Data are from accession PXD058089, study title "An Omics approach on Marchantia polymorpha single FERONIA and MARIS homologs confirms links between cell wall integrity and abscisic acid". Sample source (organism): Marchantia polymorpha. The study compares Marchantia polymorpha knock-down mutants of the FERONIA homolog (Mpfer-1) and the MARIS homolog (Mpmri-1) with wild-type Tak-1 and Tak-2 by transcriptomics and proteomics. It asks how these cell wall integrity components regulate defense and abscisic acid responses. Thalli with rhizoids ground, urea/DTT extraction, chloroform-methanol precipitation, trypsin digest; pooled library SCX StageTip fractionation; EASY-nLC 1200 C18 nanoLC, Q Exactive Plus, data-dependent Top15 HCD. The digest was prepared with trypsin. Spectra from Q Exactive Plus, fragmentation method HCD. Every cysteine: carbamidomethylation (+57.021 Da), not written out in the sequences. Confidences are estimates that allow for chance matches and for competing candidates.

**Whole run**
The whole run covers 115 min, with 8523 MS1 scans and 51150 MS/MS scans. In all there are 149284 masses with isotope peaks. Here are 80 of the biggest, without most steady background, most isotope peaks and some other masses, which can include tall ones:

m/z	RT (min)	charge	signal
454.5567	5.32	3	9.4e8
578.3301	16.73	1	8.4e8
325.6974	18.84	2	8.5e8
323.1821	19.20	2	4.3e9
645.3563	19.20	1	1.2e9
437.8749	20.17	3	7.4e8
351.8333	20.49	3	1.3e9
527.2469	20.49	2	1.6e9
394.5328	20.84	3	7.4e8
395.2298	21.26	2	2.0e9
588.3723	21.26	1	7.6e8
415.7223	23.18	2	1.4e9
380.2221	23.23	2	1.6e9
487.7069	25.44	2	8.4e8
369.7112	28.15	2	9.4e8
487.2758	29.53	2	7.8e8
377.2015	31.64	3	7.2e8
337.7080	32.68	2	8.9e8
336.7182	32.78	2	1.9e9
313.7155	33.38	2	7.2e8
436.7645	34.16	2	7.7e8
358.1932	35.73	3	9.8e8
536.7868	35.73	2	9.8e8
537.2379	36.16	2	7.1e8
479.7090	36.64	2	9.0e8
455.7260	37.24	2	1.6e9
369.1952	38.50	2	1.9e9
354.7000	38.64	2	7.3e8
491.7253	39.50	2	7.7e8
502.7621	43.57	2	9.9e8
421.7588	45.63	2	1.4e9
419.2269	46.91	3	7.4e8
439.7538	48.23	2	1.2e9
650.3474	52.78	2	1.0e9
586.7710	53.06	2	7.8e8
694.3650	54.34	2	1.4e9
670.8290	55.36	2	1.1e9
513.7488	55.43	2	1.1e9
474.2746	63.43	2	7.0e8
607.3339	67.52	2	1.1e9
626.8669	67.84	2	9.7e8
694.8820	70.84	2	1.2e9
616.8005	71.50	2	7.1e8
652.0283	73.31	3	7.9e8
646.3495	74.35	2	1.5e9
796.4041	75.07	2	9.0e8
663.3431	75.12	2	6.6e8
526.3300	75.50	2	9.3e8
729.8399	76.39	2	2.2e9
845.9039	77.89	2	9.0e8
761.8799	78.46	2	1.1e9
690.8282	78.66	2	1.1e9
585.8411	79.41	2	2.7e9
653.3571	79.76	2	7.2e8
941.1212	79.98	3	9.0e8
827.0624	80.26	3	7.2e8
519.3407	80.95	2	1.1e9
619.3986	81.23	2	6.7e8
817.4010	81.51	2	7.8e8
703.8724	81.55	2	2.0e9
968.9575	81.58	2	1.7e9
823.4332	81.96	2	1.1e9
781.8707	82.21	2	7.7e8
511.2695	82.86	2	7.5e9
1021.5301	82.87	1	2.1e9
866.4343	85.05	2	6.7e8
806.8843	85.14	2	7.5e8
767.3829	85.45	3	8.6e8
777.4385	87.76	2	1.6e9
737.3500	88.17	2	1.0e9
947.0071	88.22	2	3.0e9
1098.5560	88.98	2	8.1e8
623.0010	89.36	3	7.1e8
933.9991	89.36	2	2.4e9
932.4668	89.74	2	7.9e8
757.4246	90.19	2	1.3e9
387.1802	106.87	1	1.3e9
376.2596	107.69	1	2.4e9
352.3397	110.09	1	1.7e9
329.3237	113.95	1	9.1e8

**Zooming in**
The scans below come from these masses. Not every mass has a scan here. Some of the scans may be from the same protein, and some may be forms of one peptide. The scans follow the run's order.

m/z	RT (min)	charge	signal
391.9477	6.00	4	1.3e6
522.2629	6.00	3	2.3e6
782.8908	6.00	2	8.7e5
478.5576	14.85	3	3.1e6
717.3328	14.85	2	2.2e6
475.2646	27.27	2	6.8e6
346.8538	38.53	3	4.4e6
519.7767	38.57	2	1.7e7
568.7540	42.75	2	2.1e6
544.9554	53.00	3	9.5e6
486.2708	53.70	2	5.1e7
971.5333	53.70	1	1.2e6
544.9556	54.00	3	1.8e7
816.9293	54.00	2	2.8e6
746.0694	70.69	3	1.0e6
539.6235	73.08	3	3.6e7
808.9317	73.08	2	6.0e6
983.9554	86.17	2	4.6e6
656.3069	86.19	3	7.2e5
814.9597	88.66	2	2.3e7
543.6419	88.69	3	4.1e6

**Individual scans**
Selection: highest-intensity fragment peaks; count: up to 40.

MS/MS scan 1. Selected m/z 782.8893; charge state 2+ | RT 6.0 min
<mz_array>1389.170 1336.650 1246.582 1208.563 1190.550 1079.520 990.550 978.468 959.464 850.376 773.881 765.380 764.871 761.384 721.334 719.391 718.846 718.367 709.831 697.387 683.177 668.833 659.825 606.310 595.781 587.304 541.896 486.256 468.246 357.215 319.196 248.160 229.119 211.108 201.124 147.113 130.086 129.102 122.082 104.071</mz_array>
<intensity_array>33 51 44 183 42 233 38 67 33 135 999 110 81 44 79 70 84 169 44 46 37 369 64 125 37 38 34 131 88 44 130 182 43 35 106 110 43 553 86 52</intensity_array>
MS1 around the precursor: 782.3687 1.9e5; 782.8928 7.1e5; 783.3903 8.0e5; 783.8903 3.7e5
First choice: EVKETKEDGTEATK
Conf.: near certain
Source protein: S1 motif domain-containing protein (AXG93_3384s1210, A0A176WEU9)
Peak labels:
773.88,p-18(2+)
129.10,y1-18
668.83,y12(2+)
1079.52,y10
1208.56,y11
248.16,y2
718.37,y13(2+)
850.38,y8
486.26,b4
319.20,y3
606.31,y6
147.11,y1
201.12,a2
468.25,b4-18
721.33,y7
978.47,y9
659.83,y12-18(2+)
1336.65,y12
697.39,b6-18
357.22,b3
1246.58,b11
709.83,b13(2+)
130.09,y1-17
229.12,b2
1190.55,y11-18
587.30,b5
595.78,y11-18(2+)
211.11,b2-18
959.46,b8

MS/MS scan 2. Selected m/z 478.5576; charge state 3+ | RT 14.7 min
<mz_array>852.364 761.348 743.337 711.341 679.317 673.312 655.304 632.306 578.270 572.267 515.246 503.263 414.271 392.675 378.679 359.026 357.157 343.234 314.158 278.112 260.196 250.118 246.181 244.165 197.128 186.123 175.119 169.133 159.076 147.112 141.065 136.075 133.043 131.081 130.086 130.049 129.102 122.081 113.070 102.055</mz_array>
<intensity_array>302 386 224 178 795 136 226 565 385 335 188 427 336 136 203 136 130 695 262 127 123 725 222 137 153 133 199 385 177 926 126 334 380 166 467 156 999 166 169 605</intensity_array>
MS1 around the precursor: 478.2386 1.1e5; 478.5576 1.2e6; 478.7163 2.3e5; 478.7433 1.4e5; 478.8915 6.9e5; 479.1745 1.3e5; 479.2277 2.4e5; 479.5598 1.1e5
First choice: KAEGEGTEECPVK
Conf.: near certain
Source protein: S1 motif domain-containing protein (AXG93_3384s1210, A0A176WEU9)
Peak labels:
129.10,y1-18
147.11,y1
343.23,y3
102.06,imm E
632.31,y5
130.09,y1-17
503.26,y4
761.35,y6
133.04,imm C(cam)
572.27,b6
655.30,b7-18
743.34,y6-18
246.18,y2
515.25,b5
673.31,b7
392.68,b8-18(2+)
357.16,int(CPV)

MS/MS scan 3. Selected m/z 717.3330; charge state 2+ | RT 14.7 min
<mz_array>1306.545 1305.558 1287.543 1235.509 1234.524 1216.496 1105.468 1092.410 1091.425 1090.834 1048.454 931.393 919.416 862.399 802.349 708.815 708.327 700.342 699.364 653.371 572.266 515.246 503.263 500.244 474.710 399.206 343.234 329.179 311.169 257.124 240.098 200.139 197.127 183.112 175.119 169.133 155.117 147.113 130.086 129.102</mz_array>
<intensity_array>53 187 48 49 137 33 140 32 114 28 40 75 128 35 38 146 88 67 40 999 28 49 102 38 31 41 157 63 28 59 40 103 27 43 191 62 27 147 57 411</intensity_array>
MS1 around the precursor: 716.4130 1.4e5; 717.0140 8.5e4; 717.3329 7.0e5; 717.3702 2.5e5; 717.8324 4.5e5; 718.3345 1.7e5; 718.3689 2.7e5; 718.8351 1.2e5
Same neutral mass as scan 2, in a different charge state and at about the same time. Recurring here: scan 2's b5, b6, y1, y3 and y4.
First choice: KAEGEGTEECPVK
Conf.: near certain
Source protein: S1 motif domain-containing protein (AXG93_3384s1210, A0A176WEU9)
Peak labels:
129.10,y1-18
1305.56,y12
343.23,y3
147.11,y1
708.82,p-17(2+)
1105.47,y10
1234.52,y11
919.42,y8
1091.43,b10
200.14,b2
503.26,y4
708.33,p-18(2+)
931.39,b9
329.18,b3
169.13,int(PV-28)
130.09,y1-17
515.25,b5
1287.54,b12
183.11,b2-17
1048.45,y9
802.35,b8
862.40,y7
1216.50,y11-18
311.17,b3-18
572.27,b6
197.13,int(PV)

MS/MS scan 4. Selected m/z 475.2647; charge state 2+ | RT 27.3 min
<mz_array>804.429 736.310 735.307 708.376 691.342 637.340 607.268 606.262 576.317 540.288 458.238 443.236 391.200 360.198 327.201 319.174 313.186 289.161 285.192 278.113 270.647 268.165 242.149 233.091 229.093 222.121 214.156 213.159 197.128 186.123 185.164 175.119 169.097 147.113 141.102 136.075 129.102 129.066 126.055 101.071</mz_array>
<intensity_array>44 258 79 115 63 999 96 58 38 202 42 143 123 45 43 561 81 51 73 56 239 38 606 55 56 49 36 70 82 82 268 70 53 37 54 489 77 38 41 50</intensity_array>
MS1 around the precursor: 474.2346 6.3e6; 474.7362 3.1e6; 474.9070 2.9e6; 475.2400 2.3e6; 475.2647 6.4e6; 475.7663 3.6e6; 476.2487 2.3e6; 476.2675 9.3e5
First choice: GALAPPPGGGR
Conf.: near certain
Source protein: NECAP PHear domain-containing protein (MARPO_0012s0162, A0A2R6XJF9)
Peak labels:
637.34,y7
242.15,b3
319.17,y7(2+)
270.65,y6(2+)
540.29,y6
443.24,y5
708.38,y8
313.19,b4
285.19,a4
175.12,y1
141.10,int(AP-28)
169.10,int(AP)
289.16,y3
101.07,a2
222.12,y5(2+)
804.43,y9-17
129.07,b2
214.16,a3

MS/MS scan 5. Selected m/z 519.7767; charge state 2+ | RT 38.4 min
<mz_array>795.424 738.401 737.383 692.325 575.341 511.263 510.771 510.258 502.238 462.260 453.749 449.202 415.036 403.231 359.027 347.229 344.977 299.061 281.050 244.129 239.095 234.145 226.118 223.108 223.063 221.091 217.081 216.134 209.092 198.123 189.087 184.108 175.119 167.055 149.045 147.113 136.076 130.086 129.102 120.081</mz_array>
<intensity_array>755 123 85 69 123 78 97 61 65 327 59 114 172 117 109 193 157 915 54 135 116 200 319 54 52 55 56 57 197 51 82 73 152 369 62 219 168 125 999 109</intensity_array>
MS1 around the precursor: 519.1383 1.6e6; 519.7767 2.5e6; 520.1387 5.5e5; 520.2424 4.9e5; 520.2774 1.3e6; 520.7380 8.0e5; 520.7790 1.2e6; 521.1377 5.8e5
First choice: DKGYIDLSK
Conf.: near certain
Source protein: S1 motif domain-containing protein (AXG93_3384s1210, A0A176WEU9)
Peak labels:
129.10,y1-18
795.42,y7
462.26,y4
226.12,b2-18
147.11,y1
234.15,y2
347.23,y3
136.08,imm Y
244.13,b2
130.09,y1-17
575.34,y5
738.40,y6
449.20,int(GYID)
510.77,p-18(2+)
511.26,p-17(2+)
692.33,b6
453.75,y8-17(2+)
216.13,a2
221.09,int(GY)

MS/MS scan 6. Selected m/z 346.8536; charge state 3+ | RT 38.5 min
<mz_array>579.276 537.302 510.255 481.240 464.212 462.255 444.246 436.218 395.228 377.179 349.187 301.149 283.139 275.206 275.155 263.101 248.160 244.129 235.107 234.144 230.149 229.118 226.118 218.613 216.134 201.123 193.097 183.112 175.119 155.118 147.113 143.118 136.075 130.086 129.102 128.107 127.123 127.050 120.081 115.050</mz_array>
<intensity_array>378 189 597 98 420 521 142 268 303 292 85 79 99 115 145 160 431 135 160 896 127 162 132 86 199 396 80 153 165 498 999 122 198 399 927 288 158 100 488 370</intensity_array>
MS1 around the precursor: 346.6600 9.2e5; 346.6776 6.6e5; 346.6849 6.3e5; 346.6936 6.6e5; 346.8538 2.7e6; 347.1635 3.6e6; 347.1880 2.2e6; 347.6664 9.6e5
The same neutral mass as scan 5, in a different charge state and at about the same time. Shared peaks include scan 5's b2, y1, y2 and y4.
First choice: DKGYIDLSK
Conf.: near certain
Source protein: S1 motif domain-containing protein (AXG93_3384s1210, A0A176WEU9)
Peak labels:
147.11,y1
129.10,y1-18
234.14,y2
462.26,y4
464.21,b4
130.09,y1-17
436.22,a4
216.13,a2
136.08,imm Y
444.25,y4-18
244.13,b2
226.12,b2-18
283.14,b3-18
349.19,int(KGY)
301.15,b3

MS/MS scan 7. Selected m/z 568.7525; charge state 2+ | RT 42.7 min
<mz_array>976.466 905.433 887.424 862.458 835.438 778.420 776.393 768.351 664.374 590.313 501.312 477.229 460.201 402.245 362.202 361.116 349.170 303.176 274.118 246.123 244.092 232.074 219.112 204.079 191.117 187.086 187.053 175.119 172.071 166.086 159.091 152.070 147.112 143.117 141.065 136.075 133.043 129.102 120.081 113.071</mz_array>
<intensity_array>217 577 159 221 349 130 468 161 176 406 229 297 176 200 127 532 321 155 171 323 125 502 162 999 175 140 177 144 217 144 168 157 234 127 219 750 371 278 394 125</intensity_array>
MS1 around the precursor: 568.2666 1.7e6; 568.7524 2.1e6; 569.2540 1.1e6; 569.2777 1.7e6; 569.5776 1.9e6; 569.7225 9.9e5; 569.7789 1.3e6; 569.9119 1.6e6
First choice: CAEWLQSDK
Conf.: very likely
Source protein: NECAP PHear domain-containing protein (MARPO_0012s0162, A0A2R6XJF9)
Peak labels:
204.08,a2
905.43,y7
361.12,b3
232.07,b2
776.39,y6
590.31,y5
133.04,a1
349.17,y3
477.23,y4
129.10,y1-18
147.11,y1
976.47,y8
460.20,y4-17
159.09,imm W
887.42,y7-18
Looks chimeric with: GNMGNYVVAGR/2 at m/z 569.28, with b2 172.07, y1 175.12, y3 303.18, y4 402.25, y5 501.31, y6 664.37, y7 778.42, y8 835.44

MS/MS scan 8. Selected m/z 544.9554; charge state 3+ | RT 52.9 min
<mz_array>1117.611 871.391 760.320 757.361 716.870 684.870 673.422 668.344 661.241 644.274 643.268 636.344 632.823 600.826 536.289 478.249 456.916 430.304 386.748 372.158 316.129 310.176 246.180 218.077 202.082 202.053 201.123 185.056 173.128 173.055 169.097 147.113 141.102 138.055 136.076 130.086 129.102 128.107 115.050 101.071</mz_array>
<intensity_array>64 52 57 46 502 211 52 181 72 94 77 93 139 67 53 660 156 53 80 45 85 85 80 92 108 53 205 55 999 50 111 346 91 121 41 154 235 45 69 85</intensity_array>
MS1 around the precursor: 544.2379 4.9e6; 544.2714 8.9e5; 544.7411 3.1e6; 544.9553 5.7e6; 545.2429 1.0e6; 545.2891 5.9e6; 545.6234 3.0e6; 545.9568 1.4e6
First choice: TVPAM[Oxidation]SEEVKDALVK
Conf.: near certain
Source protein: S1 motif domain-containing protein (AXG93_3384s1210, A0A176WEU9)
Peak labels:
173.13,a2
478.25,y13(3+)
716.87,y13(2+)
147.11,y1
129.10,y1-18
684.87,y13-64(2+)
201.12,b2
668.34,y12(2+)
130.09,y1-17
632.82,y11(2+)
169.10,int(PA)
636.34,y12-64(2+)
141.10,int(PA-28)
316.13,int(PAM[Oxidation])
246.18,y2
386.75,y7(2+)
600.83,y11-64(2+)
1117.61,y10
430.30,y4
673.42,y6

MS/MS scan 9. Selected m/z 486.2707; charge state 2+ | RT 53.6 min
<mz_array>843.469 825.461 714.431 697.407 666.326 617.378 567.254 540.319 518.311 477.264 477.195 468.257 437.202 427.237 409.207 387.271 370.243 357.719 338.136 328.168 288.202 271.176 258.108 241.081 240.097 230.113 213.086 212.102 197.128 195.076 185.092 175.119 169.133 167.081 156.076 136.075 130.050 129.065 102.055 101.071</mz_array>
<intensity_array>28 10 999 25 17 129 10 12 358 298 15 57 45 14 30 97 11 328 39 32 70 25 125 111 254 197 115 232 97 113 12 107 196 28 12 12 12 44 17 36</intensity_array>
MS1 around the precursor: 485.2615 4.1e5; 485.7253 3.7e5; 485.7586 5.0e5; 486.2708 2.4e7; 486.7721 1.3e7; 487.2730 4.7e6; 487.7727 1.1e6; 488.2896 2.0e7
First choice: QEPVMVLR
Conf.: near certain
Source protein: S1 motif domain-containing protein (AXG93_3384s1210, A0A176WEU9)
Peak labels:
714.43,y6
518.31,y4
357.72,y6(2+)
477.26,p-18(2+)
240.10,b2-18
230.11,a2
169.13,int(PV-28)
617.38,y5
258.11,b2
241.08,b2-17
175.12,y1
197.13,int(PV)
387.27,y3
288.20,y2
437.20,b4-17
338.14,b3-17
101.07,a1
328.17,int(PVM)
843.47,y7
271.18,y2-17
697.41,y6-17
102.06,imm E
666.33,b6-18
427.24,int(PVMV)
540.32,int(PVMVL)
370.24,y3-17
825.46,y7-18
567.25,b5-18

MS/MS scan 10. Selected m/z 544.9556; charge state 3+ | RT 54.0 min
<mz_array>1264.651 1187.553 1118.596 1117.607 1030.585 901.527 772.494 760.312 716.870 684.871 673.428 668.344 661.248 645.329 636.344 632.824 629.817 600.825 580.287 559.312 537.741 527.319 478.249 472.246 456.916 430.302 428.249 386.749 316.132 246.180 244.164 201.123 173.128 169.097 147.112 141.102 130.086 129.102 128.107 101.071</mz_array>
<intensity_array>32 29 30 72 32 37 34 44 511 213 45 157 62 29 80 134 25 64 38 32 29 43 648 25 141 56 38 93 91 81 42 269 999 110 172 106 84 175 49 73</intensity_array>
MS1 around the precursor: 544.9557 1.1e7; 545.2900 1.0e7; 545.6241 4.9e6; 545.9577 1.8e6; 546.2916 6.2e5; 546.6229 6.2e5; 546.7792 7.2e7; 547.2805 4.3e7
Same precursor as scan 8. Shared peaks include scan 8's y4, y6, y7(2+), y10, y11(2+), y12(2+), y13(2+) and y13(3+).
First choice: TVPAM[Oxidation]SEEVKDALVK
Conf.: near certain
Source protein: S1 motif domain-containing protein (AXG93_3384s1210, A0A176WEU9)
Peak labels:
173.13,a2
478.25,y13(3+)
716.87,y13(2+)
201.12,b2
684.87,y13-64(2+)
129.10,y1-18
147.11,y1
668.34,y12(2+)
632.82,y11(2+)
169.10,int(PA)
141.10,int(PA-28)
386.75,y7(2+)
316.13,int(PAM[Oxidation])
130.09,y1-17
246.18,y2
636.34,y12-64(2+)
1117.61,y10
600.83,y11-64(2+)
661.25,int(PAM[Oxidation]SEE)
430.30,y4
673.43,y6
527.32,y5-18
428.25,int(KDAL)
901.53,y8
772.49,y7
559.31,y10(2+)
1264.65,y11
1030.59,y9

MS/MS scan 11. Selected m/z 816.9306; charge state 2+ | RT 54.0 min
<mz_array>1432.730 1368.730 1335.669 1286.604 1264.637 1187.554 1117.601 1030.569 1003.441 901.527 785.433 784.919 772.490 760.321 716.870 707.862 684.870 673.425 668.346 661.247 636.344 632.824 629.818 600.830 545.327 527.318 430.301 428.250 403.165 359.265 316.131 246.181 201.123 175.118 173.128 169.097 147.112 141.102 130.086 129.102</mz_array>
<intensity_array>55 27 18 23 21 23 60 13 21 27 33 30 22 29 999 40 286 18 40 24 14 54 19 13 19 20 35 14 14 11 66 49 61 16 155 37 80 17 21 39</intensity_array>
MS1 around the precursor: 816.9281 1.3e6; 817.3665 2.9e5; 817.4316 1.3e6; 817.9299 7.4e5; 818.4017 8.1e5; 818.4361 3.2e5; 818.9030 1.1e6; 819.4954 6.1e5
Same neutral mass as scan 10, at another charge and at about the same time. Recurring here: scan 10's y7, y8, y9, y10, y11, y11(2+), y12(2+) and y13(2+).
First choice: TVPAM[Oxidation]SEEVKDALVK
Conf.: near certain
Source protein: S1 motif domain-containing protein (AXG93_3384s1210, A0A176WEU9)
Peak labels:
716.87,y13(2+)
684.87,y13-64(2+)
173.13,a2
147.11,y1
316.13,int(PAM[Oxidation])
201.12,b2
1117.60,y10
1432.73,y13
632.82,y11(2+)
246.18,y2
707.86,y13-18(2+)
668.35,y12(2+)
129.10,y1-18
169.10,int(PA)
430.30,y4
1368.73,y13-64
901.53,y8
661.25,int(PAM[Oxidation]SEE)
772.49,y7
1264.64,y11
130.09,y1-17
527.32,y5-18
545.33,y5
673.43,y6
1335.67,y12
141.10,int(PA-28)
403.17,int(PAM[Oxidation]S)
636.34,y12-64(2+)
428.25,int(KDAL)
1030.57,y9
359.27,y3

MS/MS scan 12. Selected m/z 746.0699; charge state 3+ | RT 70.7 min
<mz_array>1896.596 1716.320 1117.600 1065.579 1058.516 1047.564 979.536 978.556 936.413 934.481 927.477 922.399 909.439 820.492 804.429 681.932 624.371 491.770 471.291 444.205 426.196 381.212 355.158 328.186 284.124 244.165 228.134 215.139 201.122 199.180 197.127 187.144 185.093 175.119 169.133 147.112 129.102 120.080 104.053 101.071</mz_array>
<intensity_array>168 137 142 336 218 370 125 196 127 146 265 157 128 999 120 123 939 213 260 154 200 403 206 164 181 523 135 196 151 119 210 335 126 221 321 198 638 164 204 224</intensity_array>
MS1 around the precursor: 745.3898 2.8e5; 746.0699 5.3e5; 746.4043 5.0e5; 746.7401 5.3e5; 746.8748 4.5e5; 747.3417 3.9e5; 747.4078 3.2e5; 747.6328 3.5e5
First choice: TLKQPASGSGMLSGTPVPSPVPK
Conf.: very likely
Source protein: NECAP PHear domain-containing protein (MARPO_0012s0162, A0A2R6XJF9)
Peak labels:
820.49,y8
624.37,y6
129.10,y1-18
244.17,y2
381.21,int(PVPS)
1047.56,y11-18
1065.58,y11
187.14,a2
927.48,b10
471.29,b4
101.07,imm Q
1058.52,b11
197.13,b2-18
104.05,imm M
147.11,y1
215.14,b2
978.56,y10
201.12,int(LS)
185.09,int(PS)

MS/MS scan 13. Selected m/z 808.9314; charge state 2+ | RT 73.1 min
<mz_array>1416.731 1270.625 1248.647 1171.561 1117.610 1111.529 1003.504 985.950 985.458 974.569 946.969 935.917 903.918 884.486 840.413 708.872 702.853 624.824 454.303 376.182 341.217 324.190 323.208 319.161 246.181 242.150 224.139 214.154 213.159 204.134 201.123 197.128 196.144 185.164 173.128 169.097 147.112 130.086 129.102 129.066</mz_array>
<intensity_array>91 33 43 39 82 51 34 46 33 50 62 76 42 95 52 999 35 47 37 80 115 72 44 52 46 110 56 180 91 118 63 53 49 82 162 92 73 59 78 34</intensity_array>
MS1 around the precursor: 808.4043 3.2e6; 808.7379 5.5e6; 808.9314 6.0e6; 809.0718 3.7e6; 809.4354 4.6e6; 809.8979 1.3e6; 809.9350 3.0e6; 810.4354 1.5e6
Against scan 8, the neutral mass is about 16.00 Da lighter. Shared peaks include that scan's b2, y1, y2 and y10. Moved by the same mass, divided by the ion's charge: scan 8's y11(2+) to 624.82, y13(2+) to 708.87.
First choice: TVPAMSEEVKDALVK
Conf.: very likely
Source protein: S1 motif domain-containing protein (AXG93_3384s1210, A0A176WEU9)
Peak labels:
708.87,y13(2+)
173.13,a2
169.10,int(PA)
213.16,int(LV)
1416.73,y13
185.16,int(LV-28)
1117.61,y10
129.10,y1-18
147.11,y1
201.12,b2
130.09,y1-17
197.13,int(VP)
624.82,y11(2+)
246.18,y2
1248.65,y11

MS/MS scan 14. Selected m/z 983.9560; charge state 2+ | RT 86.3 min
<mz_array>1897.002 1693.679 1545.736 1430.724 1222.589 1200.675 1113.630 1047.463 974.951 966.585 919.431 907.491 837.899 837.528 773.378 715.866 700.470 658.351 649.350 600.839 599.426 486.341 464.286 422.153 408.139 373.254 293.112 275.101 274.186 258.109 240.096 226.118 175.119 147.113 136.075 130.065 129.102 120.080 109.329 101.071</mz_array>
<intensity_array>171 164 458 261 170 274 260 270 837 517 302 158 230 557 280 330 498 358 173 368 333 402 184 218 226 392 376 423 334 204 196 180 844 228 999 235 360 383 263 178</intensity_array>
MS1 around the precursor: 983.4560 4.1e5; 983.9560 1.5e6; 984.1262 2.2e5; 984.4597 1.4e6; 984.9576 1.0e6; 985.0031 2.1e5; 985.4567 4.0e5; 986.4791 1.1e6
First choice: [Acetyl]-SYEDDDSFEHTLLVVR
Conf.: near certain
Source protein: NECAP PHear domain-containing protein (MARPO_0012s0162, A0A2R6XJF9)
Peak labels:
136.08,imm Y
175.12,y1
974.95,p-18(2+)
837.53,y7
700.47,y6
275.10,b2-18
486.34,y4
373.25,y3
120.08,imm F
293.11,b2
600.84,y10(2+)
658.35,y11(2+)
274.19,y2
599.43,y5
715.87,y12(2+)
919.43,y15(2+)
773.38,y13(2+)
1200.68,y10
1430.72,y12
1113.63,y9
837.90,y14(2+)
408.14,int(YED)
422.15,b3
649.35,y11-18(2+)

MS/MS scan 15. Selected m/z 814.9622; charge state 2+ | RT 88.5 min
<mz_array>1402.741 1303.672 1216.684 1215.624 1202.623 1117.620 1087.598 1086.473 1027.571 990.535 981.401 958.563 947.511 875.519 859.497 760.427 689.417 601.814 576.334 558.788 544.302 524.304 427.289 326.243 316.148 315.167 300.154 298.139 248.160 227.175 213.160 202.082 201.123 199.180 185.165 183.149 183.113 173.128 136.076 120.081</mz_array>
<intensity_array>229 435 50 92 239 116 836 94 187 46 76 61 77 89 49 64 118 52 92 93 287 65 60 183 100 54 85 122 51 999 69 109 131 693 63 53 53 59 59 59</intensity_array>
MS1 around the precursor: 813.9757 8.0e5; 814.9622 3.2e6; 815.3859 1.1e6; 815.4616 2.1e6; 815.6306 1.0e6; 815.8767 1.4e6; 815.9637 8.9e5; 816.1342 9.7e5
First choice: LIVTDPDSVLNTLTK
Conf.: near certain
Source protein: S1 motif domain-containing protein (AXG93_3384s1210, A0A176WEU9)
Peak labels:
227.18,b2
1087.60,y10
199.18,a2
1303.67,y12
544.30,y10(2+)
1202.62,y11
1402.74,y13
326.24,b3
201.12,int(VT)
298.14,int(VTD-18)
689.42,y6
316.15,int(VTD)
576.33,y5
875.52,y8
213.16,int(IV)
524.30,b5-18
185.17,int(IV-28)
427.29,b4
173.13,int(VT-28)
183.11,int(VT-18)
601.81,y11(2+)
248.16,y2
990.54,y9

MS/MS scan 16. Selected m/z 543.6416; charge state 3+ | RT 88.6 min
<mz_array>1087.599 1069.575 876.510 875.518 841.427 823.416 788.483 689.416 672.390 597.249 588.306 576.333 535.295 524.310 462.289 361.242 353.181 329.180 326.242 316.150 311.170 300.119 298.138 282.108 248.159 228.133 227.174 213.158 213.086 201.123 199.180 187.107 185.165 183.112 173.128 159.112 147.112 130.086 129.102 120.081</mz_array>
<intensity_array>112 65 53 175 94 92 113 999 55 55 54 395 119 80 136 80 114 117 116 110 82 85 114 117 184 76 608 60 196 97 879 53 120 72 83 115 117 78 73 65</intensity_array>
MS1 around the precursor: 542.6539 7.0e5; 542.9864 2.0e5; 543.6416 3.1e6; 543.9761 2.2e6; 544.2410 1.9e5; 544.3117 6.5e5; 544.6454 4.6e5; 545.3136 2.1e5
Same neutral mass as scan 15, at another charge and at about the same time. The peaks in common include scan 15's b2, b3, y2, y5, y6, y8 and y10.
First choice: LIVTDPDSVLNTLTK
Conf.: near certain
Source protein: S1 motif domain-containing protein (AXG93_3384s1210, A0A176WEU9)
Peak labels:
689.42,y6
199.18,a2
227.17,b2
576.33,y5
213.09,int(DP)
248.16,y2
875.52,y8
462.29,y4
185.17,int(IV-28)
535.30,y10-18(2+)
282.11,int(PDS-18)
329.18,int(LNT)
147.11,y1
326.24,b3
159.11,int(SV-28)
298.14,int(VTD-18)
788.48,y7
1087.60,y10
316.15,int(VTD)
201.12,int(VT)
841.43,b8
823.42,b8-18
300.12,int(PDS)
173.13,int(VT-28)
311.17,int(LNT-18)
361.24,y3
524.31,b5-18
130.09,y1-17
228.13,int(LN)
129.10,y1-18
183.11,int(VT-18)
1069.58,y10-18
213.16,int(IV)
672.39,y6-17
187.11,int(SV)

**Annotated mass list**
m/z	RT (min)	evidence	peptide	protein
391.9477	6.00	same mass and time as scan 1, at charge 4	EVKETKEDGTEATK	S1 motif domain-containing protein (A0A176WEU9)
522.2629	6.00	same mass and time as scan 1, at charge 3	EVKETKEDGTEATK	S1 motif domain-containing protein (A0A176WEU9)
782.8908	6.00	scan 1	EVKETKEDGTEATK	S1 motif domain-containing protein (A0A176WEU9)
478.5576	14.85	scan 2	KAEGEGTEECPVK	S1 motif domain-containing protein (A0A176WEU9)
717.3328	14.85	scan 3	KAEGEGTEECPVK	S1 motif domain-containing protein (A0A176WEU9)
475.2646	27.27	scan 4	GALAPPPGGGR	NECAP PHear domain-containing protein (A0A2R6XJF9)
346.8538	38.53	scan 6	DKGYIDLSK	S1 motif domain-containing protein (A0A176WEU9)
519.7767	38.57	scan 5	DKGYIDLSK	S1 motif domain-containing protein (A0A176WEU9)
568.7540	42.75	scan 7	CAEWLQSDK	NECAP PHear domain-containing protein (A0A2R6XJF9)
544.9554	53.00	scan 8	TVPAM[Oxidation]SEEVKDALVK	S1 motif domain-containing protein (A0A176WEU9)
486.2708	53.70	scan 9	QEPVMVLR	S1 motif domain-containing protein (A0A176WEU9)
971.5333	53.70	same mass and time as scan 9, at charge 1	QEPVMVLR	S1 motif domain-containing protein (A0A176WEU9)
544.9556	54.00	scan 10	TVPAM[Oxidation]SEEVKDALVK	S1 motif domain-containing protein (A0A176WEU9)
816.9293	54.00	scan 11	TVPAM[Oxidation]SEEVKDALVK	S1 motif domain-containing protein (A0A176WEU9)
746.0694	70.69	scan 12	TLKQPASGSGMLSGTPVPSPVPK	NECAP PHear domain-containing protein (A0A2R6XJF9)
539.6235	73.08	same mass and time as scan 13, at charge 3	TVPAMSEEVKDALVK	S1 motif domain-containing protein (A0A176WEU9)
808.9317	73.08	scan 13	TVPAMSEEVKDALVK	S1 motif domain-containing protein (A0A176WEU9)
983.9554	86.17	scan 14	[Acetyl]-SYEDDDSFEHTLLVVR	NECAP PHear domain-containing protein (A0A2R6XJF9)
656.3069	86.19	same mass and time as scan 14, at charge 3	[Acetyl]-SYEDDDSFEHTLLVVR	NECAP PHear domain-containing protein (A0A2R6XJF9)
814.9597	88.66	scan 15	LIVTDPDSVLNTLTK	S1 motif domain-containing protein (A0A176WEU9)
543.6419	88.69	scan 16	LIVTDPDSVLNTLTK	S1 motif domain-containing protein (A0A176WEU9)

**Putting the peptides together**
- Scans 1, 2, 3, 5, 6, 8, 9, 10, 11, 13, 15 and 16: 6 peptides of S1 motif domain-containing protein (AXG93_3384s1210, A0A176WEU9). These scans cover residues 68-75, 79-87, 147-190 and 226-238 of its 340 residues.
- Scans 4, 7, 12 and 14: 4 peptides of NECAP PHear domain-containing protein (MARPO_0012s0162, A0A2R6XJF9). These scans cover residues 2-17, 35-43, 172-194 and 198-208 of its 281 residues.